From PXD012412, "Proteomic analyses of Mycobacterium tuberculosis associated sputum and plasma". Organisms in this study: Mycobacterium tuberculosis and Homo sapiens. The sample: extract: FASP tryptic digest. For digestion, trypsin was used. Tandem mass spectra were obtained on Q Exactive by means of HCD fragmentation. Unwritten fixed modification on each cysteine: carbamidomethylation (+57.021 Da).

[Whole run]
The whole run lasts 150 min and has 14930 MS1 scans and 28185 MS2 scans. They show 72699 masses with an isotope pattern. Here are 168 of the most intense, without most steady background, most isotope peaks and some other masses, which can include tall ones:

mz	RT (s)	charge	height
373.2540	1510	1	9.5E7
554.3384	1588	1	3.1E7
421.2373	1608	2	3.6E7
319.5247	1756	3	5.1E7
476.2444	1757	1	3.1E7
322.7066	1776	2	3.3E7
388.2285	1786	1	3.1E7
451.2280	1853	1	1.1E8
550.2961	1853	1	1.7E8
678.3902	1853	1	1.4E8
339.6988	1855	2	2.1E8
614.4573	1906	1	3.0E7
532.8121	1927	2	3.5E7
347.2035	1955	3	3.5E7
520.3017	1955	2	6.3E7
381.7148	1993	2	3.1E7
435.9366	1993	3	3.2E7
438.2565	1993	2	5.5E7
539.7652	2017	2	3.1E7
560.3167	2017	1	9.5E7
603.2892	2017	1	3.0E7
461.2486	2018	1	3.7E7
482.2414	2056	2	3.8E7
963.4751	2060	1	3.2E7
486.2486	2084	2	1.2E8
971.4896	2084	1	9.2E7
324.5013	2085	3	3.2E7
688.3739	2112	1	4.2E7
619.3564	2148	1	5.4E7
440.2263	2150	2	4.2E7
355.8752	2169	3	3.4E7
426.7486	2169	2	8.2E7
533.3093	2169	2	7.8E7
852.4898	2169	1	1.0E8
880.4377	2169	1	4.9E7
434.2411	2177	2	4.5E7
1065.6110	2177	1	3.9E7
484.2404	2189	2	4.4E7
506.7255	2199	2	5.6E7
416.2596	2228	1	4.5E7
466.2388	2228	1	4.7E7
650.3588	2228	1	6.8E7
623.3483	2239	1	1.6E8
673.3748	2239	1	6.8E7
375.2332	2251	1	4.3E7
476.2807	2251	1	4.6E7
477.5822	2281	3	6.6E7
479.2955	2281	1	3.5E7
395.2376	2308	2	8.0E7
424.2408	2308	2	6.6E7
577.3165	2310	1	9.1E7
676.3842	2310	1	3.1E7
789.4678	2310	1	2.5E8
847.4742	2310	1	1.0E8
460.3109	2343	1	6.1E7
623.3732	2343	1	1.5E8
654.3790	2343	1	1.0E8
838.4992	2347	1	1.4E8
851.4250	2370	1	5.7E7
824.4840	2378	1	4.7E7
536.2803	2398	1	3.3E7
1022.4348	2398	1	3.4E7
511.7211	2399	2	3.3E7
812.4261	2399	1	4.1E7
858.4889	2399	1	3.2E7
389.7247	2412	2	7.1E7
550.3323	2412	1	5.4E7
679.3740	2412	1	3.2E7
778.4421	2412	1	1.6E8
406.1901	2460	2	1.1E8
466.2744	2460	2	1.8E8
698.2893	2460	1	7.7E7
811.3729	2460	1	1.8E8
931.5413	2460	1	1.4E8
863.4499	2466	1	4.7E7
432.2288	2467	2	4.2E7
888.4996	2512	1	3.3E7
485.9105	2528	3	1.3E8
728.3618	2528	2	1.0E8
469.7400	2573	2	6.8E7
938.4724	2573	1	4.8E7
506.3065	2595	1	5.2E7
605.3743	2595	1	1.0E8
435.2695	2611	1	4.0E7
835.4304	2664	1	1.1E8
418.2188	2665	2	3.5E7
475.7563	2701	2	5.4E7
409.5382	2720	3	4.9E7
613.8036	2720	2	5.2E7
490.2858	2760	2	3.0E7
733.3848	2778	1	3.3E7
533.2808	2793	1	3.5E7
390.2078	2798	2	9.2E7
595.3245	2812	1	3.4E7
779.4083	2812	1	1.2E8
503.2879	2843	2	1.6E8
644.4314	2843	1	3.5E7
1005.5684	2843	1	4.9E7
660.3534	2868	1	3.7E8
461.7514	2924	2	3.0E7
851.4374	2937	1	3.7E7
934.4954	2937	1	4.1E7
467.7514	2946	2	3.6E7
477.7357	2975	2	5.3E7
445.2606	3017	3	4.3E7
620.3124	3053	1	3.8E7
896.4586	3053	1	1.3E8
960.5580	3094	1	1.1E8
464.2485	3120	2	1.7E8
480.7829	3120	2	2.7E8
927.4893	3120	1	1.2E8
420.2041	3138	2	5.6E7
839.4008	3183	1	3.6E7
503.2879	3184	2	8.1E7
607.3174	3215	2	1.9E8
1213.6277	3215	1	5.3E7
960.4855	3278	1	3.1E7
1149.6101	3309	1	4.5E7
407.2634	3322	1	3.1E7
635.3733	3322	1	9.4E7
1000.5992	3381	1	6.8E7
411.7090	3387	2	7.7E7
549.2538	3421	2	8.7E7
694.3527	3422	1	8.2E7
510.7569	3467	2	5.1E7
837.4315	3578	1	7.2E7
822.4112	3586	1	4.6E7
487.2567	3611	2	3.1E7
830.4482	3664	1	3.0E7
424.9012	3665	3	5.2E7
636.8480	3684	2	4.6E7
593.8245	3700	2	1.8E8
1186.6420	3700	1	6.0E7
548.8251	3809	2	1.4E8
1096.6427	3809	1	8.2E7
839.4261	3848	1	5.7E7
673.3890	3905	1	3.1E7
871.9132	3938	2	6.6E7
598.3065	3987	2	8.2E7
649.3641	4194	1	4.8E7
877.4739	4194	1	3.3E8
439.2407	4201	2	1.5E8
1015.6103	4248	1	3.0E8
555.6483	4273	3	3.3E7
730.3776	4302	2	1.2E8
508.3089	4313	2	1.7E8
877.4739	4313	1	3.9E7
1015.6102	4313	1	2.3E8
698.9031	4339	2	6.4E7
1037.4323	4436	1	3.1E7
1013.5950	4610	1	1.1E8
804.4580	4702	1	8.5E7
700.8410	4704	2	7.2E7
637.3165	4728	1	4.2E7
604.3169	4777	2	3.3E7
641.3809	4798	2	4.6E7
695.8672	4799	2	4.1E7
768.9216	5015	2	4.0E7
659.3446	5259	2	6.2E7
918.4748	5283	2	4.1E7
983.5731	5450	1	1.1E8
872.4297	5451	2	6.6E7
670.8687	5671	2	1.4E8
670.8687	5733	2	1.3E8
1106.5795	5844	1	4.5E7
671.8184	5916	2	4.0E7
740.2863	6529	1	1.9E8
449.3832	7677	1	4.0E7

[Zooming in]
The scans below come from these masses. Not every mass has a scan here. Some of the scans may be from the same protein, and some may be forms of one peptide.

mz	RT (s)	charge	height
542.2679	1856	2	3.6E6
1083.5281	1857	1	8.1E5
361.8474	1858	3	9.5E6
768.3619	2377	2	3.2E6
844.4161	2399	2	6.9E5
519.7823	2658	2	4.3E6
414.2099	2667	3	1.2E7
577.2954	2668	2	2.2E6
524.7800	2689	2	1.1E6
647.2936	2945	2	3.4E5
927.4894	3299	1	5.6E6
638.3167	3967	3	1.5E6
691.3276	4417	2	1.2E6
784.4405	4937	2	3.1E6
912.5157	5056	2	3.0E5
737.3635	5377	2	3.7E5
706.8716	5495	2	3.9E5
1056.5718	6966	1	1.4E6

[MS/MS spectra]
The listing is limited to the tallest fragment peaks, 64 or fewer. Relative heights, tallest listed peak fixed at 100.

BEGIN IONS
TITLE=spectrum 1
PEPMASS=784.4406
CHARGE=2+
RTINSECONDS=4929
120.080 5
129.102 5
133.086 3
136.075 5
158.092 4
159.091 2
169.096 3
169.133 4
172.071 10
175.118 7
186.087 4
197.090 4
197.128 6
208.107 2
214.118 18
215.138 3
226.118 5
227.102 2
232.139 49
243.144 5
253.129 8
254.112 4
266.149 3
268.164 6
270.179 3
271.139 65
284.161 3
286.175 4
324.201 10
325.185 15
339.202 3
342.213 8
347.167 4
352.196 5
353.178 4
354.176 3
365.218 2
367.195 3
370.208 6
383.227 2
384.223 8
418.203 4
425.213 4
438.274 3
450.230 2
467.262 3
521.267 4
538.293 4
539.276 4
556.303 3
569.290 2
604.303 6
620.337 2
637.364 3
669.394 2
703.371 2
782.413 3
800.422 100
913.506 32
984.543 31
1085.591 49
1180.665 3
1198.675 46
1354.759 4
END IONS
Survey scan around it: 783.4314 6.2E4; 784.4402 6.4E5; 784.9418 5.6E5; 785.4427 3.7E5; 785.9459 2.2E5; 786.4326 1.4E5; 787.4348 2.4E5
Annotated peaks:
175.118,y1 +R
232.139,y2 +G
347.167,y3 +D
418.203,y4 +A
604.303,y6 +SV
703.371,y7 +V
800.422,y8 +P
913.506,y9 +L
984.543,y10 +A
1085.591,y11 +T
1198.675,y12 +L
1354.759,y14 +GV
214.118,b2 +VN
271.139,b3 +G
370.208,b4 +V
158.092,y1-NH3
782.413,y8-H2O
1180.665,y12-H2O
197.090,b2-NH3
253.129,b3-H2O
254.112,b3-NH3
352.196,b4-H2O
353.178,b4-NH3
637.364,b7-H2O
243.144,a3
342.213,a4
169.133,int(PV-CO)
172.071,int(NG)
197.128,int(PV)
215.138,int(LT)
266.149,int(PVS-H2O)
268.164,int(LTA-H2O)
270.179,int(GVL)
284.161,int(PVS)
286.175,int(LTA)
383.227,int(TALP)
384.223,int(NGVL)
569.290,int(PVSVAD)
Top candidate: VNGVLTALPVSVADGR
Assignment confidence: confident, 99%
Also possible: none found

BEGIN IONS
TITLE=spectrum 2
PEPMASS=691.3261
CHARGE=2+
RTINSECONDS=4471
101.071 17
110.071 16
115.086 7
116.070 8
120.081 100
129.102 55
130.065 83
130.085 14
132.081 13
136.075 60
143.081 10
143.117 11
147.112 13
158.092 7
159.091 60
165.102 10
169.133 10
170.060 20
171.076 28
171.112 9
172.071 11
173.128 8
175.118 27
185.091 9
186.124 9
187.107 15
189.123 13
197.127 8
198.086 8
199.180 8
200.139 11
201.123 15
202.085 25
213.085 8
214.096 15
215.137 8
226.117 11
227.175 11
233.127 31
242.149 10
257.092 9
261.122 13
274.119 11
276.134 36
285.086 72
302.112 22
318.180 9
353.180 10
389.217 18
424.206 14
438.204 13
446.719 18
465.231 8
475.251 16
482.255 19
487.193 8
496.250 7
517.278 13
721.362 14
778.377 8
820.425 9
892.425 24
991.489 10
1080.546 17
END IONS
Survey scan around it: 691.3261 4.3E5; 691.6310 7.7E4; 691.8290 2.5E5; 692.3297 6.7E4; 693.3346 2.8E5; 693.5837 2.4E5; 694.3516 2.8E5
Annotated peaks:
189.123,y2 +VA
820.425,y8
1080.546,y10 +PY
302.112,b2 +WD
438.204,b7++
171.112,y2-H2O
274.119,a2
389.217,int(PYK)
517.278,int(PYKQ)
721.362,int(PYKQGF)
101.071,Q immonium
120.081,F immonium
136.075,Y immonium
159.091,W immonium
Top candidate: WDPYKQGFGNVA
Assignment confidence: tentative, 55%
Also possible: none found

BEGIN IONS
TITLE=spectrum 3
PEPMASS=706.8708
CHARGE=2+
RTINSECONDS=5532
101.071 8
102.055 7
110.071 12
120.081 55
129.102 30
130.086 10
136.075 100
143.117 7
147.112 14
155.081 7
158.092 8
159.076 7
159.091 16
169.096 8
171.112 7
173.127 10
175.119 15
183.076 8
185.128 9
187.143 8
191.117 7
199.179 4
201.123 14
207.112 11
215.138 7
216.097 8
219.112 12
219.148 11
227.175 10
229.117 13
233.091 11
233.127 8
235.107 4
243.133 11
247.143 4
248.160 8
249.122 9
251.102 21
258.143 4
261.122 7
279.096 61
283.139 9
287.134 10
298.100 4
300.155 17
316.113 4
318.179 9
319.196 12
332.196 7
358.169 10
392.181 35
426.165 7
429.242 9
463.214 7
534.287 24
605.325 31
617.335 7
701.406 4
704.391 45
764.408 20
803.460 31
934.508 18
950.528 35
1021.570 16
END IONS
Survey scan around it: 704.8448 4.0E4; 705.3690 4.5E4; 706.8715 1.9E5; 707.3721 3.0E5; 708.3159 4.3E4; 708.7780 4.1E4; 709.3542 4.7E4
Annotated peaks:
147.112,y1 +K
248.160,y2 +T
319.196,y3 +A
534.287,y5 +SQ
605.325,y6 +A
704.391,y7 +V
803.460,y8 +V
950.528,y9 +F
1021.570,y10 +A
279.096,b2 +YD
392.181,b3 +L
463.214,b4 +A
129.102,y1-H2O
130.086,y1-NH3
429.242,y4-H2O
251.102,a2
143.117,int(VA-CO)
159.076,int(AS)
171.112,int(VA)
185.128,int(LA)
191.117,int(AF-CO)
201.123,int(DL-CO)
216.097,int(SQ)
219.112,int(AF)
219.148,int(FV-CO)
229.117,int(DL)
247.143,int(FV)
258.143,int(VAS)
287.134,int(ASQ)
300.155,int(DLA)
318.179,int(AFV)
332.196,int(LAF)
358.169,int(ASQA)
101.071,Q immonium
120.081,F immonium
136.075,Y immonium
Top candidate: YDLAFVVASQATK
Assignment confidence: confident, 99%
Also possible: none found

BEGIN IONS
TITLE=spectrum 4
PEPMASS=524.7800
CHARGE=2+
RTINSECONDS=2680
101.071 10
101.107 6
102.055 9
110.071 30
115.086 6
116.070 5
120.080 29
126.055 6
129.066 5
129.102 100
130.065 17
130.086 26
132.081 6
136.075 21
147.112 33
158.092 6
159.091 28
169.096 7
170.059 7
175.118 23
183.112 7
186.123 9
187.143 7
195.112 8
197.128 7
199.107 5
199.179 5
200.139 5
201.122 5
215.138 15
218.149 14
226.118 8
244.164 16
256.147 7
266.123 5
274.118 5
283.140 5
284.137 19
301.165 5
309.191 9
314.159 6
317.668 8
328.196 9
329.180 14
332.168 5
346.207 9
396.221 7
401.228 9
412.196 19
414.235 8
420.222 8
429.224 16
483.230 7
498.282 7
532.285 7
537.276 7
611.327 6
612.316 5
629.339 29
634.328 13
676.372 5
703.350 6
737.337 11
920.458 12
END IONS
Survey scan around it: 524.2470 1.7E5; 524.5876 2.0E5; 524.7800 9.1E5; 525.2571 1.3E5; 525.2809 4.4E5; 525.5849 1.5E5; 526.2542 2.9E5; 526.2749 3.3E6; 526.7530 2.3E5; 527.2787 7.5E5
Annotated peaks:
147.112,y1 +K
218.149,y2 +A
346.207,y3 +Q
532.285,y4 +W
629.339,y5 +P
920.458,y8 +GSF
186.123,b2 +KG
420.222,b4 +SF
703.350,b6 +PW
129.102,y1-H2O
130.086,y1-NH3
200.139,y2-H2O
201.122,y2-NH3
328.196,y3-H2O
329.180,y3-NH3
612.316,y5-NH3
169.096,b2-NH3
101.107,a1
412.196,int(PWQ)
483.230,int(PWQA)
101.071,Q immonium
120.080,F immonium
159.091,W immonium
Top candidate: KGSFPWQAK
Assignment confidence: confident, 99%
Also possible: none found

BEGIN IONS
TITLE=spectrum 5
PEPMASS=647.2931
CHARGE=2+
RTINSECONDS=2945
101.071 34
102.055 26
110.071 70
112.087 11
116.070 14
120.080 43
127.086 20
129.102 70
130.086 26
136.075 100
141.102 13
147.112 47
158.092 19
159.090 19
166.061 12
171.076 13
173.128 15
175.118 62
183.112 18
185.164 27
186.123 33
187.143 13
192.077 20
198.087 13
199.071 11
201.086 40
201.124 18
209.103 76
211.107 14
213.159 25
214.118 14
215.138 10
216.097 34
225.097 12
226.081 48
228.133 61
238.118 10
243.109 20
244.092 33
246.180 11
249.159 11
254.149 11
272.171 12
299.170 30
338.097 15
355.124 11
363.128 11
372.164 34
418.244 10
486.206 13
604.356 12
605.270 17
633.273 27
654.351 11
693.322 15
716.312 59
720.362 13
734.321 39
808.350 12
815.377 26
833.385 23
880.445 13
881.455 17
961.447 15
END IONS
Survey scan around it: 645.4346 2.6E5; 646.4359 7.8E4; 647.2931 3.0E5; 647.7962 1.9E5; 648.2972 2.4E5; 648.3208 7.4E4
Annotated peaks:
209.103,b2 +AH
372.164,b3 +Y
486.206,b5 +GG
633.273,b6 +F
734.321,b7 +T
833.385,b8 +V
961.447,b9 +Q
201.086,y2-H2O
716.312,b7-H2O
815.377,b8-H2O
101.071,Q immonium
102.055,E immonium
110.071,H immonium
120.080,F immonium
136.075,Y immonium
Top candidate: AHYGGFTVQNEA
Assignment confidence: confident, 99%
Also possible: none found

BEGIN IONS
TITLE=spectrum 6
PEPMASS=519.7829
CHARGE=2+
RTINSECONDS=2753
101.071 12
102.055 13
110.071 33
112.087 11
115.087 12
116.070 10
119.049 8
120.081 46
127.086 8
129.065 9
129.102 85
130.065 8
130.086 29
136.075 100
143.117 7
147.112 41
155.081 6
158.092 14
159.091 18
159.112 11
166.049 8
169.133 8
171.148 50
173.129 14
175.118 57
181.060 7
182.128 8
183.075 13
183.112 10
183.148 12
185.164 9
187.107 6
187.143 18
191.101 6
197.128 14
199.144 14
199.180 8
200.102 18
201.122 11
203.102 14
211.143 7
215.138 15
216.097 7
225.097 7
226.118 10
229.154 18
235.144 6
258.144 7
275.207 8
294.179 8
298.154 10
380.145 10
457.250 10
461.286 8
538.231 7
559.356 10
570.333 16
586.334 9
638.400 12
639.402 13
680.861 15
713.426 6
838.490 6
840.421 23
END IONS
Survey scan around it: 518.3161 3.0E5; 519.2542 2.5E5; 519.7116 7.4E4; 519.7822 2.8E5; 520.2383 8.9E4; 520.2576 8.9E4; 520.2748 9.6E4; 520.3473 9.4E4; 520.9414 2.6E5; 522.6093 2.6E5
Annotated peaks:
147.112,y1 +K
275.207,y2 +K
461.286,y3 +W
840.421,y6 +YTD
199.144,b2 +VV
129.102,y1-H2O
130.086,y1-NH3
171.148,a2
380.145,int(YTD)
136.075,Y immonium
159.091,W immonium
Top candidate: VVYTDWKK
Assignment confidence: tentative, 55%
Also possible: none found

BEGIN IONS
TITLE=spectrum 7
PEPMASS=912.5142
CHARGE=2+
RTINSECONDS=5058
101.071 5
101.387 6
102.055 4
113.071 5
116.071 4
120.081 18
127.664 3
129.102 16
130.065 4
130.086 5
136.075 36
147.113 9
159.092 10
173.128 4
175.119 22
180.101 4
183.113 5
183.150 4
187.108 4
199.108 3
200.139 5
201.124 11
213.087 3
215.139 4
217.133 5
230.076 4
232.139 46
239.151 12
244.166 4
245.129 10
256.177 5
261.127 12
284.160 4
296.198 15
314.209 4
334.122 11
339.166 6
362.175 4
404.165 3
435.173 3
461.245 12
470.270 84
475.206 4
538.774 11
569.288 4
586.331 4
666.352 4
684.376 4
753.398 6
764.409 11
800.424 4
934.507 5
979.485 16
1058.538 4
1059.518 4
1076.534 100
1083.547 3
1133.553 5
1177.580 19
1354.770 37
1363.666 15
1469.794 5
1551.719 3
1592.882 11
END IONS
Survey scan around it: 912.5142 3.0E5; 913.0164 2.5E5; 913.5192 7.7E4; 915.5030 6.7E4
Annotated peaks:
175.119,y1 +R
232.139,y2 +G
800.424,y8
1354.770,y14
1469.794,y15 +N[Deamidated]
256.177,b2 +VR
470.270,b4 +VN[Deamidated]
1592.882,b16
239.151,b2-NH3
284.160,int(PVS)
296.198,int(VLT-H2O)
314.209,int(VLT)
569.288,int(PVSVAD)
Top candidate: VRVN[Deamidated]GVLTALPVSVADGR
Assignment confidence: tentative, 45%
Also possible: none found

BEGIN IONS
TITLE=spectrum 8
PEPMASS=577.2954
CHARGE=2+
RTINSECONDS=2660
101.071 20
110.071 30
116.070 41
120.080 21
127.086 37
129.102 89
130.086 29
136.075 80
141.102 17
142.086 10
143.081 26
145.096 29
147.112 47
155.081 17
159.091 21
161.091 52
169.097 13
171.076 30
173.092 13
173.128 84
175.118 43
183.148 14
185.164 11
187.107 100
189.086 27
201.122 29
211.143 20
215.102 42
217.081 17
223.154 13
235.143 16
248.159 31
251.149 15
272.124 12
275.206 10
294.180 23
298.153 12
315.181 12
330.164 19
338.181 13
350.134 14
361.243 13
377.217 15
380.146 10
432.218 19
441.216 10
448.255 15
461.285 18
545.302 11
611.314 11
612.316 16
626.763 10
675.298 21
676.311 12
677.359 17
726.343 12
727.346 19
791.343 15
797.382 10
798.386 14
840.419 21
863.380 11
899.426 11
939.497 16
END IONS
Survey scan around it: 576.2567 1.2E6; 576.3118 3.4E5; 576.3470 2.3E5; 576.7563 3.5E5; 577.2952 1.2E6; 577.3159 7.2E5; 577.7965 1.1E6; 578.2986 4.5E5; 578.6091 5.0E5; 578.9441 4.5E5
Annotated peaks:
147.112,y1 +K
275.206,y2 +K
461.285,y3 +W
677.359,y5 +TD
840.419,y6 +Y
939.497,y7 +V
215.102,b2 +DV
129.102,y1-H2O
130.086,y1-NH3
675.298,b6-H2O
187.107,a2
380.146,int(YTD)
136.075,Y immonium
159.091,W immonium
Top candidate: DVVYTDWKK
Assignment confidence: confident, 99%
Also possible: none found

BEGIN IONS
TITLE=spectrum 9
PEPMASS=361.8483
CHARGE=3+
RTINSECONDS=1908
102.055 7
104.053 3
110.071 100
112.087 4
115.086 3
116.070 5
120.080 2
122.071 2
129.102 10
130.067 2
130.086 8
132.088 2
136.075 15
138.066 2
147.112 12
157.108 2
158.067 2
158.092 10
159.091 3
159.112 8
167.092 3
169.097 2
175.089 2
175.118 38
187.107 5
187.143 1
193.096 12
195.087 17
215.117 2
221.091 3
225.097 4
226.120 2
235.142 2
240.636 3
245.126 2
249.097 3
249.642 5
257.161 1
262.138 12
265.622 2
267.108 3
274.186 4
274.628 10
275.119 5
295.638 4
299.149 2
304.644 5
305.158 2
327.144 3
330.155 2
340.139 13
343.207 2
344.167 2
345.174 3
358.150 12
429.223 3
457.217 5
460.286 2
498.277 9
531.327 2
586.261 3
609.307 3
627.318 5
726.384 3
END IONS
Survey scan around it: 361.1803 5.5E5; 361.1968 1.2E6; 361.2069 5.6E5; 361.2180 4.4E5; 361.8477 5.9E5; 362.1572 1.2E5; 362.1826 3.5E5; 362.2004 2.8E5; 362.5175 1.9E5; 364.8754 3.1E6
Annotated peaks:
175.118,y1 +R
274.186,y2 +V
498.277,y4 +HS
249.642,y4++
627.318,y5 +E
726.384,y6 +V
195.087,b2 +HG
358.150,b3 +Y
457.217,b4 +V
586.261,b5 +E
157.108,y1-H2O
158.092,y1-NH3
257.161,y2-NH3
343.207,y3-H2O
240.636,y4-H2O++
609.307,y5-H2O
305.158,y5-H2O++
340.139,b3-H2O
167.092,a2
330.155,a3
429.223,a4
159.112,int(SV-CO)
169.097,int(SV-H2O)
187.107,int(SV)
193.096,int(GY-CO)
221.091,int(GY)
225.097,int(HS)
249.097,int(EH-H2O)
267.108,int(EH)
102.055,E immonium
110.071,H immonium
112.087,R-NH3 immonium
136.075,Y immonium
Top candidate: HGYVEHSVR
Assignment confidence: confident, 99%
Also possible: none found

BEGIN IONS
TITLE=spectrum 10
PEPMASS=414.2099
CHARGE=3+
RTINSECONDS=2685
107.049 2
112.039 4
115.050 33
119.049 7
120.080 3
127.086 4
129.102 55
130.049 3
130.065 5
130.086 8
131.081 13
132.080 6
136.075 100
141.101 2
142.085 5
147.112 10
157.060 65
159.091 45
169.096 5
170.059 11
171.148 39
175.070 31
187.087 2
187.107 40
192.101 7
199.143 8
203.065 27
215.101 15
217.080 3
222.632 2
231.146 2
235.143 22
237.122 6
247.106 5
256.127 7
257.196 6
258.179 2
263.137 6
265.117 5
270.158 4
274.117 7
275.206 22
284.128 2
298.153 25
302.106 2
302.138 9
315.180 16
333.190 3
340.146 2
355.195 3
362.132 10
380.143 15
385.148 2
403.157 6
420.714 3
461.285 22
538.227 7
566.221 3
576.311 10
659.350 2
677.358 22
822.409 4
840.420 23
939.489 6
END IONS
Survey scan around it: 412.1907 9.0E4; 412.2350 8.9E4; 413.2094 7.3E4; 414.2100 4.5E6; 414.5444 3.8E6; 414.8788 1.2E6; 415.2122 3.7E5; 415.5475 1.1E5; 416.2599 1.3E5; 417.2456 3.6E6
Against scan 8, the neutral mass is about 87.03 Da heavier. The two peak together, so the shorter may have broken off the longer in the ion source. The peaks in common include that scan's y1, y2, y3, y5, y6 and y7.
Annotated peaks:
147.112,y1 +K
275.206,y2 +K
461.285,y3 +W
231.146,y3++
576.311,y4 +D
677.358,y5 +T
840.420,y6 +Y
420.714,y6++
939.489,y7 +V
203.065,b2 +SD
129.102,y1-H2O
130.086,y1-NH3
257.196,y2-H2O
258.179,y2-NH3
222.632,y3-NH3++
659.350,y5-H2O
822.409,y6-H2O
175.070,a2
171.148,int(VV-CO)
187.107,int(DV-CO)
199.143,int(VV)
215.101,int(DV)
217.080,int(TD)
235.143,int(VY-CO)
237.122,int(YT-CO)
247.106,int(YT-H2O)
263.137,int(VY)
265.117,int(YT)
315.180,int(WK)
362.132,int(YTD-H2O)
380.143,int(YTD)
385.148,int(TDW-H2O)
403.157,int(TDW)
566.221,int(YTDW)
136.075,Y immonium
159.091,W immonium
Top candidate: SDVVYTDWKK
Assignment confidence: confident, 99%
Also possible: none found

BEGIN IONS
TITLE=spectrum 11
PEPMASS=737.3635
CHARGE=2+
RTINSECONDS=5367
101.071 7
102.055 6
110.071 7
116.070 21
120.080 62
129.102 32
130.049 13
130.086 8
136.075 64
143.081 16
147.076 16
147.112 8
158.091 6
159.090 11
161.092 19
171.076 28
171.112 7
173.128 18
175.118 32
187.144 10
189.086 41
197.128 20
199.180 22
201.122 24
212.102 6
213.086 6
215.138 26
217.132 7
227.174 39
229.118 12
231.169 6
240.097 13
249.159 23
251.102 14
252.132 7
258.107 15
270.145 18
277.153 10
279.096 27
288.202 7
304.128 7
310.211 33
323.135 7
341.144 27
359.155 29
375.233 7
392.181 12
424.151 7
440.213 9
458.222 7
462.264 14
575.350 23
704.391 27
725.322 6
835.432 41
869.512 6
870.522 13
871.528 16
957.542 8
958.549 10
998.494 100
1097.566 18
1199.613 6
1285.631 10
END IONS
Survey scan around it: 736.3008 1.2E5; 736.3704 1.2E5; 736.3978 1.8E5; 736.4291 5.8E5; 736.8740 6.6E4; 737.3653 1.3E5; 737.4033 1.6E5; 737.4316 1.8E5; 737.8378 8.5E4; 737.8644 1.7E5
Annotated peaks:
175.118,y1 +R
288.202,y2 +L
375.233,y3 +S
462.264,y4 +S
575.350,y5 +L
704.391,y6 +E
835.432,y7 +M
998.494,y8 +Y
1097.566,y9 +V
1285.631,y11 +ST
189.086,b2 +ST
158.091,y1-NH3
171.076,b2-H2O
258.107,b3-H2O
359.155,b4-H2O
458.222,b5-H2O
161.092,a2
173.128,int(TV-CO)
201.122,int(TV)
424.151,int(YME)
102.055,E immonium
136.075,Y immonium
Top candidate: STSTVYMELSSLR
Assignment confidence: confident, 99%
Also possible: none found

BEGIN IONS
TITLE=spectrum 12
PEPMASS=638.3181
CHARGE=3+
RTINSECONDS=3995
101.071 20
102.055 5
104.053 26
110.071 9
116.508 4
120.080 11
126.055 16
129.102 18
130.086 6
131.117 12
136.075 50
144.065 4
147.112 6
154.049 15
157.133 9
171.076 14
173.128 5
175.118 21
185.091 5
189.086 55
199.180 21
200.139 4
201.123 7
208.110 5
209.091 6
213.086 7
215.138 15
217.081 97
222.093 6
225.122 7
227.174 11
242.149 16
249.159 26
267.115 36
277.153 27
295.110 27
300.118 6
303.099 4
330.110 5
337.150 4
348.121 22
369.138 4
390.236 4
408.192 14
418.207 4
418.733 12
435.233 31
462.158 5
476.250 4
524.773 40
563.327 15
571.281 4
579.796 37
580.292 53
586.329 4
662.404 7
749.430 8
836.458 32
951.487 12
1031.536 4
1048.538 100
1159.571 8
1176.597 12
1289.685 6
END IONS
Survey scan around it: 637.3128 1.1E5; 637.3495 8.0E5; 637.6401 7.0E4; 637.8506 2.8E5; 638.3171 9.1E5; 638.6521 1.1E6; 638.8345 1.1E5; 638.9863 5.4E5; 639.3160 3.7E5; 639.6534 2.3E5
Annotated peaks:
175.118,y1 +R
435.233,y3 +PY
563.327,y4 +K
749.430,y6 +SV
836.458,y7 +S
418.733,y7++
951.487,y8 +D
476.250,y8++
1048.538,y9 +P
524.773,y9++
1176.597,y10 +Q
1289.685,y11 +I
217.081,b2 +SE
348.121,b3 +M
418.207,y3-NH3
1159.571,y10-NH3
579.796,y10-H2O++
580.292,y10-NH3++
330.110,b3-H2O
189.086,a2
185.091,int(PD-CO)
199.180,int(LI-CO)
213.086,int(PD)
227.174,int(LI)
242.149,int(IQ)
249.159,int(YL-CO)
267.115,int(MY-CO)
277.153,int(YL)
295.110,int(MY)
300.118,int(PDS)
390.236,int(YLI)
408.192,int(MYL)
101.071,Q immonium
102.055,E immonium
104.053,M immonium
136.075,Y immonium
Top candidate: SEMYLIQPDSSVKPYR
Assignment confidence: confident, 99%
Also possible: none found

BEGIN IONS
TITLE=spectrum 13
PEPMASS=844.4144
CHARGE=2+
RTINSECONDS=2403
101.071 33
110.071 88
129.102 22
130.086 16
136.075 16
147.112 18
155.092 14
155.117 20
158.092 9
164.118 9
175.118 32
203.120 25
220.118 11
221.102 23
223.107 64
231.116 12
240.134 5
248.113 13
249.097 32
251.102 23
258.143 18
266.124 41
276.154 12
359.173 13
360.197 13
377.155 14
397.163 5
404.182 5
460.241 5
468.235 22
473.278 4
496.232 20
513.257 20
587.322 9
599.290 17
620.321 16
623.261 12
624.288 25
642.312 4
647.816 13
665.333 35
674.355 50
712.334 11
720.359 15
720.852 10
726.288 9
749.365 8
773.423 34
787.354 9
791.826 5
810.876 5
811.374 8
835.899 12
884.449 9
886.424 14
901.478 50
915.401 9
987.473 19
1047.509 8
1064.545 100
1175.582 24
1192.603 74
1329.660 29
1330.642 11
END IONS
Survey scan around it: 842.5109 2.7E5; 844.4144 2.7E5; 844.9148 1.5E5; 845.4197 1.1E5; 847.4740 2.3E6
Annotated peaks:
175.118,y1 +R
360.197,y3 +GQ
473.278,y4 +L
587.322,y5 +N
674.355,y6 +S
773.423,y7 +V
901.478,y8 +Q
1064.545,y9 +Y
1192.603,y10 +Q
1329.660,y11 +H
665.333,y11++
231.116,b2 +VM
359.173,b3 +Q
496.232,b4 +H
624.288,b5 +Q
787.354,b6 +Y
915.401,b7 +Q
158.092,y1-NH3
884.449,y8-NH3
1047.509,y9-NH3
1175.582,y10-NH3
720.359,y12-H2O++
720.852,y12-NH3++
203.120,a2
468.235,a4
835.899,precursor-NH3++
266.124,int(QH)
397.163,int(MQH)
101.071,Q immonium
110.071,H immonium
136.075,Y immonium
Top candidate: VMQHQYQVSNLGQR
Assignment confidence: confident, 99%
Also possible: none found

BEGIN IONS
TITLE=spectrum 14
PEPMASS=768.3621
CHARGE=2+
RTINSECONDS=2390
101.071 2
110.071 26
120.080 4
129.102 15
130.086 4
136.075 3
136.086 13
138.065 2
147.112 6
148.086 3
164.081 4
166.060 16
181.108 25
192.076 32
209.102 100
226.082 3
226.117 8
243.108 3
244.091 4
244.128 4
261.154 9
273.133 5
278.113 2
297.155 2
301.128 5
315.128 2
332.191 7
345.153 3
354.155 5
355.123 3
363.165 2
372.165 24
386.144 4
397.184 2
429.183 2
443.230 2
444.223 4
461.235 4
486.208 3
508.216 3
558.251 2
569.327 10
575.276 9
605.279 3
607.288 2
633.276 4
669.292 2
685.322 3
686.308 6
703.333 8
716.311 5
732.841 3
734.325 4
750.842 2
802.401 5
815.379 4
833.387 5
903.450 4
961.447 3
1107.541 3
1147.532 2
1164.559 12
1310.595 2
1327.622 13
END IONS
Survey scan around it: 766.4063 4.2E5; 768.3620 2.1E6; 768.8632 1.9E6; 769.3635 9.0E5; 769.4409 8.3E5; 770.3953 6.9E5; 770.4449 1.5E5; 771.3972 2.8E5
Compared with scan 5, the neutral mass is about 242.14 Da heavier. Recurring here: that scan's b2, b3, b5, b6, b7, b8 and b9.
Annotated peaks:
147.112,y1 +K
261.154,y2 +N
332.191,y3 +A
461.235,y4 +E
575.276,y5 +N
703.333,y6 +Q
802.401,y7 +V
903.450,y8 +T
1107.541,y10 +GF
1164.559,y11 +G
1327.622,y12 +Y
732.841,y13++ +H
209.102,b2 +AH
372.165,b3 +Y
429.183,b4 +G
486.208,b5 +G
633.276,b6 +F
734.325,b7 +T
833.387,b8 +V
961.447,b9 +Q
129.102,y1-H2O
130.086,y1-NH3
244.128,y2-NH3
558.251,y5-NH3
685.322,y6-H2O
686.308,y6-NH3
1147.532,y11-NH3
1310.595,y12-NH3
354.155,b3-H2O
716.311,b7-H2O
815.379,b8-H2O
181.108,a2
605.279,a6
226.082,int(NE-H2O)
243.108,int(QN)
244.091,int(NE)
273.133,int(HY-CO)
278.113,int(YGG)
301.128,int(HY)
315.128,int(NEA)
363.165,int(GGFT)
101.071,Q immonium
110.071,H immonium
120.080,F immonium
136.075,Y immonium
Top candidate: AHYGGFTVQNEANK
Assignment confidence: confident, 99%
Also possible: none found

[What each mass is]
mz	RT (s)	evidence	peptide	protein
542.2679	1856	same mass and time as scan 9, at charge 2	HGYVEHSVR	HP
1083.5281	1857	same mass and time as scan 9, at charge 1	HGYVEHSVR	HP
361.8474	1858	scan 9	HGYVEHSVR	HP
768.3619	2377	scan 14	AHYGGFTVQNEANK	FGB
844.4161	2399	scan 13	VMQHQYQVSNLGQR	ITGAM
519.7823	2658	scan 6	VVYTDWKK (uncertain)	ORM1, if the peptide is right
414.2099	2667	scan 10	SDVVYTDWKK	ORM1
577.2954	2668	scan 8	DVVYTDWKK	ORM1
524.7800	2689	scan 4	KGSFPWQAK	HP (or a close relative)
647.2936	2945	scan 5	AHYGGFTVQNEA	FGB
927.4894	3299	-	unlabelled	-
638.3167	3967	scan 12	SEMYLIQPDSSVKPYR	FGB
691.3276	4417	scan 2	WDPYKQGFGNVA (uncertain)	FGB, if the peptide is right
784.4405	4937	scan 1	VNGVLTALPVSVADGR	FCGBP
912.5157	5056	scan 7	VRVN[Deamidated]GVLTALPVSVADGR (only a guess)	FCGBP, if the peptide is right
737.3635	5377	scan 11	STSTVYMELSSLR	IGHV1-46
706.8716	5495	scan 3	YDLAFVVASQATK	FCGBP
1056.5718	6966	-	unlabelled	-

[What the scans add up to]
- Scans 1 and 3: 2 peptides of IgGFc-binding protein (FCGBP, Q9Y6R7). These scans cover residues 263-275 and 1756-1771 of its 5405 residues. Scan 7 may belong here too.
- Scans 4 and 9: 2 peptides of Haptoglobin (HP, P00738). These scans cover residues 41-49 and 170-178 of its 406 residues. 1 of the peptides could also come from a close relative.
- Scans 5, 12 and 14: 3 peptides of Fibrinogen beta chain (FGB, P02675). These scans cover residues 252-267 and 354-367 of its 491 residues. Scan 2 may belong here too.
- Scans 8 and 10: 2 peptides of Alpha-1-acid glycoprotein 1 (ORM1, P02763). These scans cover residues 171-180 of its 201 residues. Scan 6 may belong here too.